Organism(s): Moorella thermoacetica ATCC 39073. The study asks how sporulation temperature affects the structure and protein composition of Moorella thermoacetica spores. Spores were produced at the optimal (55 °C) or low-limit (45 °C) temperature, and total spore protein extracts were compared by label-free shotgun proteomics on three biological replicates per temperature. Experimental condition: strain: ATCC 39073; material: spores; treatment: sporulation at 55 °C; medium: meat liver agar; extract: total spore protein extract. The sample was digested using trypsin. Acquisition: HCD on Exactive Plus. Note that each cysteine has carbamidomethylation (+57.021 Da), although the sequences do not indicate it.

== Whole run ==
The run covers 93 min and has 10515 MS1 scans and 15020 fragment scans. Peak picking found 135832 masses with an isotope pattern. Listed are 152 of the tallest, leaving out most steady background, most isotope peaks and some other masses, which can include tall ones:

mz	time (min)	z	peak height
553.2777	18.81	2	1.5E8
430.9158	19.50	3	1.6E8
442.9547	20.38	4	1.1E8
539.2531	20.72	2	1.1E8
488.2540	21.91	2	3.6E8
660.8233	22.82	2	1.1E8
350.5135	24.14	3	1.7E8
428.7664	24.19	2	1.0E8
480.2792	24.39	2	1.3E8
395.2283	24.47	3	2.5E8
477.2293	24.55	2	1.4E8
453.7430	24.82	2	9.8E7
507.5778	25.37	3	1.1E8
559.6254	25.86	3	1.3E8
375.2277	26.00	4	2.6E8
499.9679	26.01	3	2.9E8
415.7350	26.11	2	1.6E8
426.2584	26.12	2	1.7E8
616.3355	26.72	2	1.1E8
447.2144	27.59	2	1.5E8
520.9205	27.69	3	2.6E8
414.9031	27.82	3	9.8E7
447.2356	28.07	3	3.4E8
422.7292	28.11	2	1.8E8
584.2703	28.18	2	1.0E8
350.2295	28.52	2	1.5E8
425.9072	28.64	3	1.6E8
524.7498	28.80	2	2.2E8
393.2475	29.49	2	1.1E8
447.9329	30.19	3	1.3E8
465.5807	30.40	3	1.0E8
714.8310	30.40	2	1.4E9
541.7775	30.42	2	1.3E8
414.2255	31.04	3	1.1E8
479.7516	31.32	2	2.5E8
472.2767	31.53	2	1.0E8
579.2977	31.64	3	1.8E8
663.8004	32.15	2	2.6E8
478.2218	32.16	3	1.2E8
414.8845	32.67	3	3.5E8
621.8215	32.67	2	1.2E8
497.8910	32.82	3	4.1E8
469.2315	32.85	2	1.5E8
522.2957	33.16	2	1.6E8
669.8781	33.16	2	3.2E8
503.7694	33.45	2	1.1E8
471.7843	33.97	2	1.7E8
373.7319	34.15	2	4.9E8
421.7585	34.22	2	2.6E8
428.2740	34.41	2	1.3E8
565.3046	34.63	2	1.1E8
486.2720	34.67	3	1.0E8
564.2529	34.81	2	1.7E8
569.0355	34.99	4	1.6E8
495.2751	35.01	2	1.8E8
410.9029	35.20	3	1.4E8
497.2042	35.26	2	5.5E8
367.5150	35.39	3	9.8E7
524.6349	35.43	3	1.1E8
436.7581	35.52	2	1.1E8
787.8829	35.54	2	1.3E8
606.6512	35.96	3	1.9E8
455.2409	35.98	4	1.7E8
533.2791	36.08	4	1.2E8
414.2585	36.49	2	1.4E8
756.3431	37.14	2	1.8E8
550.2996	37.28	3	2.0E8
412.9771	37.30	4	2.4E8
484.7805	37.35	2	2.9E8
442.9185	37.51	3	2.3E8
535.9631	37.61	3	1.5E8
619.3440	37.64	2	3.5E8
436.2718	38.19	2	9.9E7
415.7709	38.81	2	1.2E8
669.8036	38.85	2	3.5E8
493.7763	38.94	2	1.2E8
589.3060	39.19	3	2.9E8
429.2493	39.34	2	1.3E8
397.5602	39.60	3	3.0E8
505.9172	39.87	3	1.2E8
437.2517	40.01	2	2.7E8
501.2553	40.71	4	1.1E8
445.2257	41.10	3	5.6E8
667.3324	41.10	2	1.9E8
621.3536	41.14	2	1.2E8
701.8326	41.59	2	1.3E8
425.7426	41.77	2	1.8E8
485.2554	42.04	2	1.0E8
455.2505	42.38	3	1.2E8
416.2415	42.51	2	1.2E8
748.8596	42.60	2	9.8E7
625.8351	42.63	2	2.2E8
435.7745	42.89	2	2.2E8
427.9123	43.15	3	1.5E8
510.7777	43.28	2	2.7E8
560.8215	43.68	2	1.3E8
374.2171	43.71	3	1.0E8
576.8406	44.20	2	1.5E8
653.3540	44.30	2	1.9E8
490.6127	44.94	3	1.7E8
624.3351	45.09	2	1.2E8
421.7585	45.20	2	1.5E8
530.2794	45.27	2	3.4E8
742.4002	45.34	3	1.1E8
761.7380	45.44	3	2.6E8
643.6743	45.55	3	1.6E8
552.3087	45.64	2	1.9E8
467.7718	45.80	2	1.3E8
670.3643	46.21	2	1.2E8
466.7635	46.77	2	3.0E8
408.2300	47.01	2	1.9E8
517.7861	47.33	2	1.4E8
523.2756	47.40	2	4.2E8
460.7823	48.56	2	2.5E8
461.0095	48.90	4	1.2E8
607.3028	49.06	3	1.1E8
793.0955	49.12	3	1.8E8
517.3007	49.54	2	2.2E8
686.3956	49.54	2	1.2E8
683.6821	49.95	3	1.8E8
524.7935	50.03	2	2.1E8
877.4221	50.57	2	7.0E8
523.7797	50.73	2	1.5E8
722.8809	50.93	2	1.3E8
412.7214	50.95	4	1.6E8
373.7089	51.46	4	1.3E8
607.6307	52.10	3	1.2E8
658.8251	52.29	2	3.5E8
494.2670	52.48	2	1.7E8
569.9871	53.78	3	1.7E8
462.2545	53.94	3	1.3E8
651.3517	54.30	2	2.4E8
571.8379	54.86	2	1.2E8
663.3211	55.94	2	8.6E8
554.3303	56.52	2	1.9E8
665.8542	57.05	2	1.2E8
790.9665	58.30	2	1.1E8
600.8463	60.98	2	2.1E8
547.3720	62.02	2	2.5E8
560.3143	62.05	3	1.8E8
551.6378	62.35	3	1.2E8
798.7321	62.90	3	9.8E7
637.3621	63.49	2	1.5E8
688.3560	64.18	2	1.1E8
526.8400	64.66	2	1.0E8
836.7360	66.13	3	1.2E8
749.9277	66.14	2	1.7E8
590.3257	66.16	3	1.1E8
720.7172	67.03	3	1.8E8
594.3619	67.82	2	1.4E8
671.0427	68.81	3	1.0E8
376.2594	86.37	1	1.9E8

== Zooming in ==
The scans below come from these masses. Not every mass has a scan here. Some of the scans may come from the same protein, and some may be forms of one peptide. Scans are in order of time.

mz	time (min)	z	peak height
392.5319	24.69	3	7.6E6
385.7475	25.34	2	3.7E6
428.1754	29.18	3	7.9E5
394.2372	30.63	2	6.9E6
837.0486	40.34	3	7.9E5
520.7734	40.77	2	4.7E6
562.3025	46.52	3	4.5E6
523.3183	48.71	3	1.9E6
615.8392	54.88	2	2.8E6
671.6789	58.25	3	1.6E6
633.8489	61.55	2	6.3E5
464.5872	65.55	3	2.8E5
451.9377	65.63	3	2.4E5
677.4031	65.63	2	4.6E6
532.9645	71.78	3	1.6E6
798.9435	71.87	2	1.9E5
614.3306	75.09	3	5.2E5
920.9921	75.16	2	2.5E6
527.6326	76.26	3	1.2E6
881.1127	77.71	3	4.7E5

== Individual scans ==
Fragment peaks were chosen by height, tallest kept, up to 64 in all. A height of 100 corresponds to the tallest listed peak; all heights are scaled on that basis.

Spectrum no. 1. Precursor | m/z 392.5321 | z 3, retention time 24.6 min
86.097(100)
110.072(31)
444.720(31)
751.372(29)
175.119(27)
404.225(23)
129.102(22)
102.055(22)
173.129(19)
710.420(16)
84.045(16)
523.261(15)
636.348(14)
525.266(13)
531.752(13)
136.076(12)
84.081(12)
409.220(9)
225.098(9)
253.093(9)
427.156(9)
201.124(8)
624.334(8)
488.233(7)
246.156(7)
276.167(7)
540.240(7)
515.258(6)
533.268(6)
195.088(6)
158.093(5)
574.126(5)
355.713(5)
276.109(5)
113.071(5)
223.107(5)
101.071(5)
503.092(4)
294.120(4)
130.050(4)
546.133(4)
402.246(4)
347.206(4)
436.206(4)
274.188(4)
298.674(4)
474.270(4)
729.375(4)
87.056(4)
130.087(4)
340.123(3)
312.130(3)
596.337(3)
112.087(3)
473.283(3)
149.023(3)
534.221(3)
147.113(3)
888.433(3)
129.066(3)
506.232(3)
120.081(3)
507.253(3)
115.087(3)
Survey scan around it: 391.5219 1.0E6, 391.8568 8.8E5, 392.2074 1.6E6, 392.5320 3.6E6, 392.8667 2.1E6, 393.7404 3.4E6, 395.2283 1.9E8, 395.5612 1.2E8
Proposed peptide: LSSHDINYAR
ID confidence: very high
Interpreted peaks:
86.10: immonium L/I
87.06: immonium N
110.07: immonium H
112.09: immonium R-NH3
136.08: immonium Y
158.09: y1-NH3
173.13: a2
175.12: y1
201.12: b2
225.10: internal-SH
246.16: y2
253.09: internal-HD
294.12: internal-SSH-H2O
312.13: internal-SSH
340.12: internal-SHD
409.22: y3
427.16: internal-SSHD
436.21: y7-NH3(2+)
444.72: y7(2+)
488.23: y8(2+)
506.23: y4-NH3
523.26: y4
531.75: y9(2+)
540.24: b5
636.35: y5
751.37: y6
888.43: y7

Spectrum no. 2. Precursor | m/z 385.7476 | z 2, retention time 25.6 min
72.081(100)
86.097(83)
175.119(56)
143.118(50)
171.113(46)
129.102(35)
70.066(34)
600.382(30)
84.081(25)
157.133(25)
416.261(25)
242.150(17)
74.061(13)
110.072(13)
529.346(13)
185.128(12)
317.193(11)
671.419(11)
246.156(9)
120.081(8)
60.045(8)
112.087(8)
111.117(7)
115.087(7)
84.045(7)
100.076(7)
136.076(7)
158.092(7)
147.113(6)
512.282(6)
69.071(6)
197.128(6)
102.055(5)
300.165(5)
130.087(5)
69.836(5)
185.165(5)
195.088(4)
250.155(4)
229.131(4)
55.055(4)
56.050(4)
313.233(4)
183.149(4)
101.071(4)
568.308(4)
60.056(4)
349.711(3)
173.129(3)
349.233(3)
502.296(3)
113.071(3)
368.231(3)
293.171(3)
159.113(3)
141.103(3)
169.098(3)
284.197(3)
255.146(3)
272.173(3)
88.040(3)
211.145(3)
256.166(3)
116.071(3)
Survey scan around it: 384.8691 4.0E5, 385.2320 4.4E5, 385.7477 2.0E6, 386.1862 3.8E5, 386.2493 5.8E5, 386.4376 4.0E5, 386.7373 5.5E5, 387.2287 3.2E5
Proposed peptide: VAALVAAR
ID confidence: very high
Interpreted peaks:
72.08: immonium V
86.10: immonium L/I
112.09: immonium R-NH3
143.12: a2
157.13: internal-AL-CO
158.09: y1-NH3
171.11: b2
175.12: y1
185.13: internal-AL
229.13: y2-NH3
242.15: b3
246.16: y2
256.17: internal-AAL
284.20: internal-ALV
300.17: y3-NH3
317.19: y3
416.26: y4
529.35: y5
600.38: y6
671.42: y7

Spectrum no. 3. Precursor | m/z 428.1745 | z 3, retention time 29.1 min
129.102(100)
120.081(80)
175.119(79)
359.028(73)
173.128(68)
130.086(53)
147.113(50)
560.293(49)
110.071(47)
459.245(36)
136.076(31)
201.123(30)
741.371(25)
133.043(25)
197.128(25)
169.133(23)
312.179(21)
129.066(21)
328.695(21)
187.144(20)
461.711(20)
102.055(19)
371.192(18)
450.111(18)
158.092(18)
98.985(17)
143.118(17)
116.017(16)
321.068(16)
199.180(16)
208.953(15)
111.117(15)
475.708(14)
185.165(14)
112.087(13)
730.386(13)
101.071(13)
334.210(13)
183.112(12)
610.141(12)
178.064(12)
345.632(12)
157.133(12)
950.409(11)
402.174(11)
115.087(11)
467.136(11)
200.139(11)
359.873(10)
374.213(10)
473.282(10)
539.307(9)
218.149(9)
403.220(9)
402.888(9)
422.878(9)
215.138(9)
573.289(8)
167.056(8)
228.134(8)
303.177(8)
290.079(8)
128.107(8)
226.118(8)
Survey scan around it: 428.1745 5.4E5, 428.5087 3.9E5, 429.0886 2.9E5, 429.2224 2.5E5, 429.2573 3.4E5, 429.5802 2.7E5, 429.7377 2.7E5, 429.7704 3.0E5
Proposed peptide: CCECITFHR
ID confidence: very high
Interpreted peaks:
102.06: immonium E
110.07: immonium H
112.09: immonium R-NH3
120.08: immonium F
133.04: a1
158.09: y1-NH3
175.12: y1
312.18: y2
321.07: b2
450.11: b3
459.25: y3
560.29: y4
610.14: b4

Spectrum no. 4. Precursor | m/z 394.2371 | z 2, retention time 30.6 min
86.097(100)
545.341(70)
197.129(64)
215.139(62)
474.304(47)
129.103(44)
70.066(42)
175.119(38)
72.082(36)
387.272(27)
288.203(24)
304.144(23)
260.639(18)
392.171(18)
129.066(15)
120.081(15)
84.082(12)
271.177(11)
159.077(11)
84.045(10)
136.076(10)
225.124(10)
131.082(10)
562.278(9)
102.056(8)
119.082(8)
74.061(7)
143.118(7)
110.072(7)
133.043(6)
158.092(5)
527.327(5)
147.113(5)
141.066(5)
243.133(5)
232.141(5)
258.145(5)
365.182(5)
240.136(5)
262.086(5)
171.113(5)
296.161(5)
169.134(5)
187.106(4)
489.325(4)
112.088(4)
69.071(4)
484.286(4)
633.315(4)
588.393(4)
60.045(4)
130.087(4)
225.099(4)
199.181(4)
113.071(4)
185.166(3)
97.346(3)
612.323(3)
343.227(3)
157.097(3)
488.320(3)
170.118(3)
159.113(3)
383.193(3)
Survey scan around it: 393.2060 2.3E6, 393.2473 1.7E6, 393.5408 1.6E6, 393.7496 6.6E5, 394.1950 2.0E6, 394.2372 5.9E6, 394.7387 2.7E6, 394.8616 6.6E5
Proposed peptide: EIASVIR
ID confidence: very high
Interpreted peaks:
60.05: immonium S
72.08: immonium V
84.05: immonium E-H2O
86.10: immonium L/I
102.06: a1
112.09: immonium R-NH3
131.08: internal-AS-CO
141.07: internal-AS-H2O
158.09: y1-NH3
159.08: internal-AS
175.12: y1
215.14: a2
225.12: b2-H2O
240.14: internal-ASV-H2O
243.13: b2
258.15: internal-ASV
271.18: y2-NH3
288.20: y2
296.16: b3-H2O
383.19: b4-H2O
387.27: y3
474.30: y4
527.33: y5-H2O
545.34: y5

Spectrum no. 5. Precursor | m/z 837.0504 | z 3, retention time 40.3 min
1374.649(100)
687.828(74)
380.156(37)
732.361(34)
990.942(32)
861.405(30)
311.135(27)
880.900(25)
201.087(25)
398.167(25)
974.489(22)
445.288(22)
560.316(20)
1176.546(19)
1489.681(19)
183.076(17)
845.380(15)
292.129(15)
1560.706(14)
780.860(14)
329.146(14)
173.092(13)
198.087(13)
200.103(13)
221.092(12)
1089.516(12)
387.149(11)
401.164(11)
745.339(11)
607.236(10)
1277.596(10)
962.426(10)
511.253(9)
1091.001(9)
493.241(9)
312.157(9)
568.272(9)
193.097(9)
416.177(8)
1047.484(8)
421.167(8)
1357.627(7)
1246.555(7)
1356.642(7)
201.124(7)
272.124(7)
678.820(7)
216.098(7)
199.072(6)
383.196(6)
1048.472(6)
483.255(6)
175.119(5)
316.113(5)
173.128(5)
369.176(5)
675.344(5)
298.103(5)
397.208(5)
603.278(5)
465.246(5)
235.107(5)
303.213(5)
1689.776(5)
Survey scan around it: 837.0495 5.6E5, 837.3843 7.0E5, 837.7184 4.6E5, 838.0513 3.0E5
Proposed peptide: EAQSLGYAEADPTSDIEGDDAARK
ID confidence: very high
Interpreted peaks:
173.09: a2
173.13: internal-SL-CO
183.08: b2-H2O
193.10: internal-GY-CO
198.09: internal-QS-H2O
200.10: internal-AQ
201.09: b2
201.12: internal-SL
216.10: internal-QS
221.09: internal-GY
235.11: internal-YA
272.12: internal-AEA
292.13: internal-GYA
298.10: internal-EAD-H2O
303.21: y2
311.14: b3-H2O
316.11: internal-EAD
329.15: b3
387.15: internal-AEAD
398.17: b4-H2O
401.16: internal-DPTS
416.18: b4
445.29: y4
511.25: b5-H2O
560.32: y5
568.27: b6-H2O
675.34: y6
678.82: y13-H2O(2+)
687.83: y13(2+)
732.36: y7
745.34: y14(2+)
780.86: y15(2+)
845.38: y16(2+)
861.41: y8
880.90: y17(2+)
962.43: y18(2+)
974.49: y9
990.94: y19(2+)
1047.48: y20(2+)
1089.52: y10
1091.00: y21(2+)
1176.55: y11
1277.60: y12
1356.64: y13-H2O
1357.63: y13-NH3
1374.65: y13
1489.68: y14
1560.71: y15

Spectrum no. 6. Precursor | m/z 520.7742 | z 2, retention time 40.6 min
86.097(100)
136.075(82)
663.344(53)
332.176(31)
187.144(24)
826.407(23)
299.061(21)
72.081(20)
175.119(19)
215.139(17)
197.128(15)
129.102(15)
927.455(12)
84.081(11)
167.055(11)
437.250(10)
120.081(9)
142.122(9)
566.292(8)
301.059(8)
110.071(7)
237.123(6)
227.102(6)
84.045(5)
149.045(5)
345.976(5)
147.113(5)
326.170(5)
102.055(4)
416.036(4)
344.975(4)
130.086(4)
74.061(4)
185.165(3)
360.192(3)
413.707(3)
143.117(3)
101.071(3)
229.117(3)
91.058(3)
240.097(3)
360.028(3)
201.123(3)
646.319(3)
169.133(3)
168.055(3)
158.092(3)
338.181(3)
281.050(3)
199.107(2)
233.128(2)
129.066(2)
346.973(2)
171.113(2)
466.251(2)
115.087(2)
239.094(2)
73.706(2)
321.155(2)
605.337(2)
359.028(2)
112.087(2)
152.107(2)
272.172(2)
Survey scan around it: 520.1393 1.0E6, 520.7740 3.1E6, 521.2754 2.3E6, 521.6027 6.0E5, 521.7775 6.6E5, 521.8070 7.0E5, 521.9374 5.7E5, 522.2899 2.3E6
Proposed peptide: ITYPEVYR
ID confidence: very high
Interpreted peaks:
72.08: immonium V
74.06: immonium T
84.05: immonium E-H2O
86.10: immonium L/I
102.06: immonium E
112.09: immonium R-NH3
136.08: immonium Y
158.09: y1-NH3
175.12: y1
187.14: a2
197.13: b2-H2O
199.11: internal-PE-CO
201.12: internal-EV-CO
215.14: b2
227.10: internal-PE
229.12: internal-EV
321.16: y2-NH3
326.17: internal-PEV
332.18: y5(2+)
338.18: y2
360.19: b3-H2O
413.71: y6(2+)
437.25: y3
566.29: y4
646.32: y5-NH3
663.34: y5
826.41: y6
927.46: y7

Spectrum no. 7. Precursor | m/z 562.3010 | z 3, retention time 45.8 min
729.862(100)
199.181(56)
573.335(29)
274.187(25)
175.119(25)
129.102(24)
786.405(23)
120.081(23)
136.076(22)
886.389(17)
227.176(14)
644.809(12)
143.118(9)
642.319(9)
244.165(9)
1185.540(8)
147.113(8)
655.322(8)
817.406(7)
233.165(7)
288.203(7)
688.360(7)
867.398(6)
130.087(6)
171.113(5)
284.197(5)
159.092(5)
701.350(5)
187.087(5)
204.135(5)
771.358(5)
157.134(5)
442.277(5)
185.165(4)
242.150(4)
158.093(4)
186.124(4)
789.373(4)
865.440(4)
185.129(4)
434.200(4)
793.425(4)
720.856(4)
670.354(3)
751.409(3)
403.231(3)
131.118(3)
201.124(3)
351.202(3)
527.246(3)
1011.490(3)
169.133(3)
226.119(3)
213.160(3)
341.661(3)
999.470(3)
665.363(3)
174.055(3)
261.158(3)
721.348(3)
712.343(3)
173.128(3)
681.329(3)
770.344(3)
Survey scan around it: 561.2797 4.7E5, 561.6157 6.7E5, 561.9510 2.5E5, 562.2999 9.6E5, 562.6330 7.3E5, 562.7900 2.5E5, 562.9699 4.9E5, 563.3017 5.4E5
Proposed peptide: LLGIAREDEDGIEVR
ID confidence: very high
Interpreted peaks:
143.12: internal-LG-CO
157.13: internal-IA-CO
158.09: y1-NH3
171.11: internal-LG
175.12: y1
185.13: internal-IA
199.18: a2
227.18: b2
242.15: internal-GIA
274.19: y2
284.20: b3
403.23: y3
573.34: y5
644.81: y11(2+)
670.35: y6-H2O
688.36: y6
701.35: y12(2+)
720.86: y13-H2O(2+)
721.35: y13-NH3(2+)
729.86: y13(2+)
786.41: y14(2+)
817.41: y7

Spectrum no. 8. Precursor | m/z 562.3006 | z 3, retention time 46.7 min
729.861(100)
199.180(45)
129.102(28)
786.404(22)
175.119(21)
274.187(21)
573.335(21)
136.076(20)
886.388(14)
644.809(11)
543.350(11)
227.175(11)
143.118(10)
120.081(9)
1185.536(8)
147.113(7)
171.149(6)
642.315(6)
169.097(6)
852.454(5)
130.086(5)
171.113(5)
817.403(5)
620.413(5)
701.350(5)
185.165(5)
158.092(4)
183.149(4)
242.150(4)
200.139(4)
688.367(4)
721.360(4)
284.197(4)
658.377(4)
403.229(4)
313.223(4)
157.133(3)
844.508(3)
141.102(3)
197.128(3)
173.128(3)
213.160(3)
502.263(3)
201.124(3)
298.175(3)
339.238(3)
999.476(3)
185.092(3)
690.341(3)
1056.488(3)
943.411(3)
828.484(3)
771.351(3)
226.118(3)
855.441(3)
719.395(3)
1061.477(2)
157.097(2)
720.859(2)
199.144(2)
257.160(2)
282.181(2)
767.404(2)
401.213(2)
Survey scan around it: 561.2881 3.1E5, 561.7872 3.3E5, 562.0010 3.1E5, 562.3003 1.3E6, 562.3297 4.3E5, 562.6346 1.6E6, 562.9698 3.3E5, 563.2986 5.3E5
The same precursor as scan 7. The peaks in common include that scan's y3, y5, y6, y7, y11(2+), y12(2+), y13(2+) and y14(2+).
Proposed peptide: LLGIAREDEDGIEVR
ID confidence: very high
Interpreted peaks:
143.12: internal-LG-CO
158.09: y1-NH3
171.11: internal-LG
175.12: y1
199.18: a2
227.18: b2
242.15: internal-GIA
257.16: y2-NH3
274.19: y2
284.20: b3
403.23: y3
573.34: y5
644.81: y11(2+)
688.37: y6
701.35: y12(2+)
720.86: y13-H2O(2+)
721.36: y13-H2O(2+) 13C
729.86: y13(2+)
786.40: y14(2+)
817.40: y7
1061.48: y9

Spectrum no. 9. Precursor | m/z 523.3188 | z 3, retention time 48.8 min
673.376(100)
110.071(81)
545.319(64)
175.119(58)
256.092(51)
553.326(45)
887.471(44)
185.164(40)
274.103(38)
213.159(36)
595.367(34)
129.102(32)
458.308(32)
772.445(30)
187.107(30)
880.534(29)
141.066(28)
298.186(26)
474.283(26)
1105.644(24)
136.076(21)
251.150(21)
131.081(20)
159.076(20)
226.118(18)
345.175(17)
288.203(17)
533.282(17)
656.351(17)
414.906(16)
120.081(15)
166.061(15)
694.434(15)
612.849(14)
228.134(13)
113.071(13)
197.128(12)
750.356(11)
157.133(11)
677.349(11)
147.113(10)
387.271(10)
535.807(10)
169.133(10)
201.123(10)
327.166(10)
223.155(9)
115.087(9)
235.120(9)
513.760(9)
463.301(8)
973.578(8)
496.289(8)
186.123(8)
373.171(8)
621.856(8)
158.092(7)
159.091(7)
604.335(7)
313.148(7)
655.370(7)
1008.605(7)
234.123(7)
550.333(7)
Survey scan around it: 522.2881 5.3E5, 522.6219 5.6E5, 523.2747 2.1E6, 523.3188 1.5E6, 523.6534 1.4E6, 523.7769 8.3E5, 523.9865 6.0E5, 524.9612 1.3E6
Proposed peptide: VLIHPQSVVHALVR
ID confidence: very high
Interpreted peaks:
110.07: immonium H
158.09: y1-NH3
175.12: y1
185.16: a2
213.16: b2
298.19: y5(2+)
313.15: internal-PQS
387.27: y3
414.91: y11(3+)
458.31: y4
463.30: b4
496.29: y9-NH3(2+)
553.33: y10(2+)
595.37: y5
612.85: y11-H2O(2+)
621.86: y11(2+)
694.43: y6
880.53: y8
973.58: b9
1105.64: y10
Probable second peptide in the scan: GTDVQAWIR, 2+, precursor 523.27. Ions: b2 159.08, b3 274.10, y2 288.20, b4 373.17, y3 474.28, y4 545.32, y5 673.38, y6 772.45, y7 887.47

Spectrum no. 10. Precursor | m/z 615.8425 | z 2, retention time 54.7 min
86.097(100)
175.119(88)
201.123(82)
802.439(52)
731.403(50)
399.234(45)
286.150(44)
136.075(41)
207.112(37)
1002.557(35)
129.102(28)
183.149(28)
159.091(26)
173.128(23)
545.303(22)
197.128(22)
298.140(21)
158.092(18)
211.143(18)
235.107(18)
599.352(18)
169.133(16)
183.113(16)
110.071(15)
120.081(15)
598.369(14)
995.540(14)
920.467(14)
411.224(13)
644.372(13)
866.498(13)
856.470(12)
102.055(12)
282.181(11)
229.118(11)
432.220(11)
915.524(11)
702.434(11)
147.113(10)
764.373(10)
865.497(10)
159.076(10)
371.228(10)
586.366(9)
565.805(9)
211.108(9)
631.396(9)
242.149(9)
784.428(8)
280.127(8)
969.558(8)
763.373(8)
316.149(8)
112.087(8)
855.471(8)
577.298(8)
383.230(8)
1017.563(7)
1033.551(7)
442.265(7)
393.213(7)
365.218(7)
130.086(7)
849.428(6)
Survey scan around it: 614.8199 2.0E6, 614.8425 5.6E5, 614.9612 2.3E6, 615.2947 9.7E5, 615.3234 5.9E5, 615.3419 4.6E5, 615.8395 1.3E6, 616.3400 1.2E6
Proposed peptide: EVSLASVIQER
ID confidence: high
Interpreted peaks:
86.10: immonium L/I
102.06: a1
112.09: immonium R-NH3
158.09: y1-NH3
159.08: internal-AS
175.12: y1
201.12: a2
211.11: b2-H2O
229.12: b2
242.15: internal-IQ
286.15: y2-H2O
298.14: b3-H2O
316.15: b3
371.23: internal-VSLA
393.21: y7-NH3(2+)
411.22: b4-H2O
432.22: y3
545.30: y4
644.37: y5
731.40: y6
784.43: y7-H2O
802.44: y7
915.52: y8
1002.56: y9

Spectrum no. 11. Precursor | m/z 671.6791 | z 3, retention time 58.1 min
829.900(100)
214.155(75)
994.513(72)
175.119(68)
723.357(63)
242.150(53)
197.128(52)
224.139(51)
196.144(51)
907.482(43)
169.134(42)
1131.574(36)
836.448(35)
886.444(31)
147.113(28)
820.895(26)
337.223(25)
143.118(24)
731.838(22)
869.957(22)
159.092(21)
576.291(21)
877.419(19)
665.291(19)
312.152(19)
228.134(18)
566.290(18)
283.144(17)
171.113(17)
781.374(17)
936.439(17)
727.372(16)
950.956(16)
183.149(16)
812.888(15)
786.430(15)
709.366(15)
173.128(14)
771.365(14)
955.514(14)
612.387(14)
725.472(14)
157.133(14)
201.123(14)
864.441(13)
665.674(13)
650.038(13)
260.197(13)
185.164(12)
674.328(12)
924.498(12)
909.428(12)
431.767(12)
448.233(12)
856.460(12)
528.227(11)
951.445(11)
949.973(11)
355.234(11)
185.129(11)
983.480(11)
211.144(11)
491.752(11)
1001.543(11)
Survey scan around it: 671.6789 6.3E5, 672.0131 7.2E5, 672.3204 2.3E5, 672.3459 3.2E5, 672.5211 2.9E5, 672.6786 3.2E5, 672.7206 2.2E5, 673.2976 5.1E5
Proposed peptide: QIIPVDSEHSAIFQCLR
ID confidence: very high
Interpreted peaks:
157.13: internal-AI-CO
169.13: internal-PV-CO
175.12: y1
183.15: internal-IP-CO
185.13: internal-AI
197.13: internal-PV
211.14: internal-IP
214.16: a2
224.14: b2-H2O
242.15: b2
337.22: b3-H2O
355.23: b3
448.23: y3
528.23: internal-PVDSE
566.29: y9(2+)
576.29: y4
665.29: internal-PVDSEH
665.67: prec-H2O(3+)
674.33: y11(2+)
723.36: y5
731.84: y12(2+)
781.37: y13(2+)
820.90: y14-H2O(2+)
829.90: y14(2+)
836.45: y6
864.44: b8-H2O
886.44: y15(2+)
907.48: y7
994.51: y8
1131.57: y9

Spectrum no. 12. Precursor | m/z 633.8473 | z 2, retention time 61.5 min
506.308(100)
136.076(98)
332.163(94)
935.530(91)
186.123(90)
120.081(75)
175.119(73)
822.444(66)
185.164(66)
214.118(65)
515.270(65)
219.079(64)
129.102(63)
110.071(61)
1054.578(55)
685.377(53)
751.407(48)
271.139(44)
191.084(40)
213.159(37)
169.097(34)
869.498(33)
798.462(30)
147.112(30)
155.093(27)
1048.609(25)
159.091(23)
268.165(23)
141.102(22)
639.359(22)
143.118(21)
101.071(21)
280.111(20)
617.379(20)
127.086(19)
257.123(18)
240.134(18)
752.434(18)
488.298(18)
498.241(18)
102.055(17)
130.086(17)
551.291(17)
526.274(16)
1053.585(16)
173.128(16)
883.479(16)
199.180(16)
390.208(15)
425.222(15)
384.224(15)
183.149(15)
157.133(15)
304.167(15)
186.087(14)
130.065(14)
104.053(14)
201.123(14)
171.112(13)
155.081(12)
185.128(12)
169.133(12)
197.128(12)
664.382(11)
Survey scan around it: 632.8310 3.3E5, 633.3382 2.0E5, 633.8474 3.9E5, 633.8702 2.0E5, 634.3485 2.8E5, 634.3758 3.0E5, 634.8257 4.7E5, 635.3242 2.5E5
Proposed peptide: M[Oxidation]AILASIAFGTR
ID confidence: very high
Interpreted peaks:
104.05: immonium M
120.08: immonium F
155.08: b2-CH4SO
175.12: y1
191.08: a2
219.08: b2
268.17: b3-CH4SO
304.17: a3
332.16: b3
551.29: y5
664.38: y6
751.41: y7
822.44: y8
935.53: y9
1048.61: y10
Probable second peptide in the scan: IVGQALGIPWGR, 2+, precursor 633.87. Ions: b2 213.16, y4 515.27, y6 685.38, y7 798.46, y8 869.50, y10 1054.58

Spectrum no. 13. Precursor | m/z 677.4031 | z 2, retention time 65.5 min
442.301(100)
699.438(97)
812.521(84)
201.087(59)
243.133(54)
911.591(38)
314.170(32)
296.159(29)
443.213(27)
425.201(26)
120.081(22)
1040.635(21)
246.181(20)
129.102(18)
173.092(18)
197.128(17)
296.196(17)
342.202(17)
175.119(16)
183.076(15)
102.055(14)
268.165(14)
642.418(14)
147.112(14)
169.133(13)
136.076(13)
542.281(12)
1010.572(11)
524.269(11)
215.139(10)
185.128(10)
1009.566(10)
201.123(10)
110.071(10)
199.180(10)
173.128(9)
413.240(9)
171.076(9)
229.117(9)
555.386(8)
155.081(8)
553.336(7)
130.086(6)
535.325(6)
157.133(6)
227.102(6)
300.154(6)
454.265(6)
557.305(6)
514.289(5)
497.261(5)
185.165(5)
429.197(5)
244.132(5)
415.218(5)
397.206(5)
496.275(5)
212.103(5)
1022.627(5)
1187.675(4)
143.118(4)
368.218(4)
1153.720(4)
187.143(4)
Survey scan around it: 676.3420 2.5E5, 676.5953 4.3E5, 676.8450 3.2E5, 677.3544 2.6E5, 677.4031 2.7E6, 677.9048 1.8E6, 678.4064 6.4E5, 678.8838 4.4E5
Proposed peptide: EALEVLGSLPVVK
ID confidence: very high
Interpreted peaks:
102.06: a1
129.10: y1-H2O
130.09: y1-NH3
147.11: y1
157.13: internal-AL-CO
169.13: internal-PV-CO
173.09: a2
173.13: internal-SL-CO
183.08: b2-H2O
185.13: internal-AL
197.13: internal-PV
201.09: b2
201.12: internal-SL
215.14: internal-LE-CO
229.12: internal-EV
243.13: internal-LE
246.18: y2
296.16: b3-H2O
296.20: internal-PVV
314.17: b3
342.20: internal-LEV
413.24: internal-ALEV
415.22: a4
425.20: b4-H2O
442.30: y4
443.21: b4
514.29: a5
524.27: b5-H2O
542.28: b5
555.39: y5
642.42: y6
699.44: y7
812.52: y8
911.59: y9
1022.63: y10-H2O
1040.64: y10
1153.72: y11

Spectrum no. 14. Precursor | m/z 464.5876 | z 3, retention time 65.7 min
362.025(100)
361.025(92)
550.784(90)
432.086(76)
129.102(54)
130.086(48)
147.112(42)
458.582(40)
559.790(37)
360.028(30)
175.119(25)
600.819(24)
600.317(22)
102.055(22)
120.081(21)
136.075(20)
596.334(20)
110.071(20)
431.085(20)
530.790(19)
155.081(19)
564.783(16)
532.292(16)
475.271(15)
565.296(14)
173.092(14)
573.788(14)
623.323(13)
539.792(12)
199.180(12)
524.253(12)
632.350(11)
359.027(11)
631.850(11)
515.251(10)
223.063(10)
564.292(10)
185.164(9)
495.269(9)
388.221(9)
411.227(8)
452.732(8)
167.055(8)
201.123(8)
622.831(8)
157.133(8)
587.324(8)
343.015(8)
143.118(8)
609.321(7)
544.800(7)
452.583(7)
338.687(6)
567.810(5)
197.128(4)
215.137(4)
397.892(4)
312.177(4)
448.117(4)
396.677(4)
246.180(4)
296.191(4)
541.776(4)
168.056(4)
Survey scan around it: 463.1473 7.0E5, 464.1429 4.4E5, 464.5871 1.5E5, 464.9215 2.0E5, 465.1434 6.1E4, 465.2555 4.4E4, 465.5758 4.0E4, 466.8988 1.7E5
Proposed peptide: EALEVLGSLPVVK, carrying a calcium ion in place of two protons (+37.947 Da) at an undetermined site
ID confidence: very low
Interpreted peaks:
102.06: a1
129.10: y1-H2O
130.09: y1-NH3
147.11: y1
173.09: a2
246.18: y2
397.89: y11(3+)
458.58: prec-H2O(3+)
530.79: y10-H2O(2+)
539.79: y10(2+)
587.32: y11-H2O(2+)
596.33: y11(2+)
631.85: y12(2+)
632.35: y12(2+) 13C

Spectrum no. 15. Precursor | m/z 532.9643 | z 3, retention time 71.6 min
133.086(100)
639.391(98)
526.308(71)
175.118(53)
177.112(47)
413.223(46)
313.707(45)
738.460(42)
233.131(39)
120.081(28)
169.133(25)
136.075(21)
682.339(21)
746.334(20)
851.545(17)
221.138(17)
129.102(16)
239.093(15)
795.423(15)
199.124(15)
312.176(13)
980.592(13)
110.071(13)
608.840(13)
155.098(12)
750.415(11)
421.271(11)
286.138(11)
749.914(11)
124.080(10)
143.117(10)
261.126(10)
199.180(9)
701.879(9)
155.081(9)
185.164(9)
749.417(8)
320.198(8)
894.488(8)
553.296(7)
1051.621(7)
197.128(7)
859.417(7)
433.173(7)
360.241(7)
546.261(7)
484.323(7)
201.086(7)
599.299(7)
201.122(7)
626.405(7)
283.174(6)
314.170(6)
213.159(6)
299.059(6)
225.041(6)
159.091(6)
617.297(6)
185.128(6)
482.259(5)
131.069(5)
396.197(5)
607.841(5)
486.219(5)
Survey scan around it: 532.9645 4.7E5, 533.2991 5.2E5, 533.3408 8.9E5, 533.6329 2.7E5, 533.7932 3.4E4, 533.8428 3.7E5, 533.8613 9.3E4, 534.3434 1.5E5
Proposed peptide: M[Oxidation]LGDLAELVLITHR
ID confidence: very high
Interpreted peaks:
110.07: immonium H
175.12: y1
185.13: internal-LA
185.16: internal-LV-CO
197.13: b2-CH4SO
201.09: internal-AE
213.16: internal-LV
233.13: a2
261.13: b2
286.14: internal-LGD
312.18: y2
314.17: internal-LAE
320.20: y5(2+)
396.20: y3-NH3
413.22: y3
433.17: b4
482.26: b5-CH4SO
526.31: y4
546.26: b5
553.30: b6-CH4SO
617.30: b6
639.39: y5
682.34: b7-CH4SO
738.46: y6
746.33: b7
795.42: b8-CH4SO
851.55: y7
859.42: b8
894.49: b9-CH4SO
980.59: y8
1051.62: y9

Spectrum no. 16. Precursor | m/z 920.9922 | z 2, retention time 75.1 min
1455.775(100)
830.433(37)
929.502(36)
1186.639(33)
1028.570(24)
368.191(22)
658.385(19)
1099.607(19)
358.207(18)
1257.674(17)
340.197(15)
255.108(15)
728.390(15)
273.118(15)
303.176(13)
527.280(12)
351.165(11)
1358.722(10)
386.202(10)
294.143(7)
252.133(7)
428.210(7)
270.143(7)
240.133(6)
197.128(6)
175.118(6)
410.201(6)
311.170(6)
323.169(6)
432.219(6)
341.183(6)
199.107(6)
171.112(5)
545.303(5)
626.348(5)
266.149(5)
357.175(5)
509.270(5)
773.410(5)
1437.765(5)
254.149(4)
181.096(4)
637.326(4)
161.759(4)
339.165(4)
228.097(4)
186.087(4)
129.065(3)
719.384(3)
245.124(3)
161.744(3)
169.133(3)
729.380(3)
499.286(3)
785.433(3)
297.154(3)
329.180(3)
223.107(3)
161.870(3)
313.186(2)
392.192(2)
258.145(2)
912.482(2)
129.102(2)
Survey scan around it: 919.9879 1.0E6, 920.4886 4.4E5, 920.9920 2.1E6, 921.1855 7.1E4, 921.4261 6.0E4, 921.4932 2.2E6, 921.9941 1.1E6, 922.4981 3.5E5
Proposed peptide: GAGSLPTASAVVGDIIEGAR
ID confidence: very high
Interpreted peaks:
129.07: b2
171.11: internal-AV
175.12: y1
181.10: internal-PT-H2O
186.09: b3
199.11: internal-PT
240.13: internal-GSL-H2O
245.12: a4
252.13: internal-PTA-H2O
255.11: b4-H2O
258.15: internal-GSL
270.14: internal-PTA
273.12: b4
303.18: y3
329.18: internal-AGSL
357.18: internal-PTAS
358.21: a5
368.19: b5-H2O
386.20: b5
428.21: internal-PTASA
432.22: y4
527.28: internal-PTASAV
545.30: y5
637.33: b8-H2O
658.39: y6
719.38: y15-H2O(2+)
728.39: y15(2+)
773.41: y7
830.43: y8
912.48: b11
929.50: y9
1028.57: y10
1099.61: y11
1186.64: y12
1257.67: y13
1358.72: y14
1437.77: y15-H2O
1455.78: y15

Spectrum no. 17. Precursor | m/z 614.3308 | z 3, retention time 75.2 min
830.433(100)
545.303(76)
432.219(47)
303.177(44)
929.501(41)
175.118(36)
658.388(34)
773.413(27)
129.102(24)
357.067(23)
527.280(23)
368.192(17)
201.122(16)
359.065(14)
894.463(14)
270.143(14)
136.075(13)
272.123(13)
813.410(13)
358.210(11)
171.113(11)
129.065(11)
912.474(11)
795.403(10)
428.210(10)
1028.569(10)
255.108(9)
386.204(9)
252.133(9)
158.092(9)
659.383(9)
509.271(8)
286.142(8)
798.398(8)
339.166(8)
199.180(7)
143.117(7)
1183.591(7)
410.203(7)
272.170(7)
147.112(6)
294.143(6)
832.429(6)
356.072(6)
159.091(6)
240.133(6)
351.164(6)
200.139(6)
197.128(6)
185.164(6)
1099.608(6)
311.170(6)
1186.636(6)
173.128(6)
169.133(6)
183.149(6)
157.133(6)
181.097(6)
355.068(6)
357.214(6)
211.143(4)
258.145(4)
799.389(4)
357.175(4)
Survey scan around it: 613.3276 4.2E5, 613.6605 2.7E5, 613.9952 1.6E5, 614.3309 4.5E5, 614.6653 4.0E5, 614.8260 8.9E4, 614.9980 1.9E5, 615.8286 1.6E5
Same neutral mass as scan 16, in a different charge state and at about the same time. Recurring here: scan 16's y5, y6, y7, y8, y9, y10, y11 and y12.
Proposed peptide: GAGSLPTASAVVGDIIEGAR
ID confidence: very high
Interpreted peaks:
129.07: b2
143.12: internal-AV-CO
158.09: a3
171.11: internal-AV
173.13: internal-SL-CO
175.12: y1
183.15: internal-LP-CO
201.12: internal-SL
211.14: internal-LP
240.13: internal-GSL-H2O
252.13: internal-PTA-H2O
255.11: b4-H2O
258.15: internal-GSL
270.14: internal-PTA
272.12: internal-VGD
303.18: y3
357.18: internal-PTAS
357.21: internal-SAVV
358.21: a5
368.19: b5-H2O
386.20: b5
428.21: internal-PTASA
432.22: y4
527.28: internal-PTASAV
545.30: y5
658.39: y6
773.41: y7
795.40: b10-H2O
813.41: b10
830.43: y8
894.46: b11-H2O
912.47: b11
929.50: y9
1028.57: y10
1099.61: y11
1183.59: b14
1186.64: y12

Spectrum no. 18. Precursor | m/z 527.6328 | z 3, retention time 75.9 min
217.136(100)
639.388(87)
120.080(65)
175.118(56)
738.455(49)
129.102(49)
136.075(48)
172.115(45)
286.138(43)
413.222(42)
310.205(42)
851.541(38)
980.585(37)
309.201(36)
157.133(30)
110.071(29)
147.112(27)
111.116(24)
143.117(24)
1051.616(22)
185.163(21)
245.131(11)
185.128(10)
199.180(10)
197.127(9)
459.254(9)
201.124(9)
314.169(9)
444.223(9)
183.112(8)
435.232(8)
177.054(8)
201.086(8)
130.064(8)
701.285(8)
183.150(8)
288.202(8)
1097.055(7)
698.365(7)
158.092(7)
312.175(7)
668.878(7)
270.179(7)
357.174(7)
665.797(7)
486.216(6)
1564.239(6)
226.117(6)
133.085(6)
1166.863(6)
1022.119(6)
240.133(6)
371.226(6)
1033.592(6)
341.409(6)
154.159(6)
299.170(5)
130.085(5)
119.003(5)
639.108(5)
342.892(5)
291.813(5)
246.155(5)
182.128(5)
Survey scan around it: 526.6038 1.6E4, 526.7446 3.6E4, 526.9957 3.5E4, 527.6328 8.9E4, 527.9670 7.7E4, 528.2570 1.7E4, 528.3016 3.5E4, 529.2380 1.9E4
Against scan 15, the neutral mass is about 15.99 Da lighter. Recurring here: that scan's y1, y2, y3, y5, y6, y7, y8 and y9. Shifted by that mass: scan 15's b2 to 245.13.
Proposed peptide: MLGDLAELVLITHR
ID confidence: very high
Interpreted peaks:
110.07: immonium H
157.13: internal-LA-CO
158.09: y1-NH3
175.12: y1
185.13: internal-LA
201.09: internal-AE
217.14: a2
245.13: b2
286.14: internal-LGD
312.18: y2
314.17: internal-LAE
357.17: internal-GDLA
413.22: y3
639.39: y5
668.88: y12(2+)
738.46: y6
851.54: y7
980.59: y8
1051.62: y9

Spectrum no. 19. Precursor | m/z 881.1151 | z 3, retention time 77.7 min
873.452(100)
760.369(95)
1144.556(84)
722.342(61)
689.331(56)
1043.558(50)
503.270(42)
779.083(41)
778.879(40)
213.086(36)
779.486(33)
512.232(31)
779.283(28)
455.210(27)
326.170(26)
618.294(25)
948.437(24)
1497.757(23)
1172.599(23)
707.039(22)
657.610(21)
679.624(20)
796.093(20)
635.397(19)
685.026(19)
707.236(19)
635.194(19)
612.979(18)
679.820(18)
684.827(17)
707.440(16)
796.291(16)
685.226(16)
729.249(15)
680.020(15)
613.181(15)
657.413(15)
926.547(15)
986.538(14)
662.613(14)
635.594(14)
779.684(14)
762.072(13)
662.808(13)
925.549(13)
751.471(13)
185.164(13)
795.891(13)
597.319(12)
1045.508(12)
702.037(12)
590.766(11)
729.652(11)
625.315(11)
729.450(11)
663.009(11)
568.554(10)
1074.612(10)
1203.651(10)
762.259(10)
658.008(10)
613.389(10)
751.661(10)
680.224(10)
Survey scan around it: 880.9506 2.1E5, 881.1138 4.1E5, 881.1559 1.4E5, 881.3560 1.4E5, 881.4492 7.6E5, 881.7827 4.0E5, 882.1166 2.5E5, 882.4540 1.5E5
Proposed peptide: VLDEHQPEPVPDLEGILAADAWAR
ID confidence: very high
Interpreted peaks:
185.16: a2
213.09: internal-PD
326.17: internal-EPV
455.21: internal-PDLE
503.27: y4
512.23: internal-PDLEG
618.29: y5
625.32: internal-PDLEGI
689.33: y6
722.34: b6
760.37: y7
873.45: y8
948.44: b8
986.54: y9
1043.56: y10
1144.56: b10
1172.60: y11
1497.76: y14

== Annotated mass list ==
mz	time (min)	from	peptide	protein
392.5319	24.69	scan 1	LSSHDINYAR	Homoserine dehydrogenase (Q2RIW9)
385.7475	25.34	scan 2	VAALVAAR	dxr
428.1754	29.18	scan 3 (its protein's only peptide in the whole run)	CCECITFHR	Cytosolic protein (Q2RGH7) (rests on one peptide)
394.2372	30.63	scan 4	EIASVIR	Homoserine dehydrogenase (Q2RIW9)
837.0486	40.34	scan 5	EAQSLGYAEADPTSDIEGDDAARK	Homoserine dehydrogenase (Q2RIW9)
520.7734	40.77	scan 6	ITYPEVYR	Homoserine dehydrogenase (Q2RIW9)
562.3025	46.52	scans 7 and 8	LLGIAREDEDGIEVR	Homoserine dehydrogenase (Q2RIW9)
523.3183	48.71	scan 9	VLIHPQSVVHALVR	dxr
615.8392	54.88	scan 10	EVSLASVIQER	Homoserine dehydrogenase (Q2RIW9)
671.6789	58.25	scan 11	QIIPVDSEHSAIFQCLR	dxr
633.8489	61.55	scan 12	M[Oxidation]AILASIAFGTR	Homoserine dehydrogenase (Q2RIW9)
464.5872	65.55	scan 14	EALEVLGSLPVVK, carrying a calcium ion in place of two protons (+37.947 Da) at an undetermined site (only a guess)	Homoserine dehydrogenase (Q2RIW9), if the peptide is right
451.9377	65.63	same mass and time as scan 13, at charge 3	EALEVLGSLPVVK	Homoserine dehydrogenase (Q2RIW9)
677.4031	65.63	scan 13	EALEVLGSLPVVK	Homoserine dehydrogenase (Q2RIW9)
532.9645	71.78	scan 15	M[Oxidation]LGDLAELVLITHR	Homoserine dehydrogenase (Q2RIW9)
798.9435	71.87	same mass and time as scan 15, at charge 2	M[Oxidation]LGDLAELVLITHR	Homoserine dehydrogenase (Q2RIW9)
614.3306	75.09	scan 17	GAGSLPTASAVVGDIIEGAR	Homoserine dehydrogenase (Q2RIW9)
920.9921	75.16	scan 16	GAGSLPTASAVVGDIIEGAR	Homoserine dehydrogenase (Q2RIW9)
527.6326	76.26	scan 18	MLGDLAELVLITHR	Homoserine dehydrogenase (Q2RIW9)
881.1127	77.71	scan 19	VLDEHQPEPVPDLEGILAADAWAR	dxr

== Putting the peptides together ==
- Scans 1, 4, 5, 6, 7, 8, 10, 12, 13, 15, 16, 17 and 18: 10 peptides of Homoserine dehydrogenase (Moth_1307, Q2RIW9). These scans cover residues 183-226, 232-241, 249-263, 301-320, 374-398 and 406-425 of its 432 residues. Scan 14 may belong here too.
- Scans 2, 9, 11 and 19: 4 peptides of 1-deoxy-D-xylulose 5-phosphate reductoisomerase (dxr, Q2RJN4). These scans cover residues 31-38, 144-160, 235-248 and 350-373 of its 385 residues.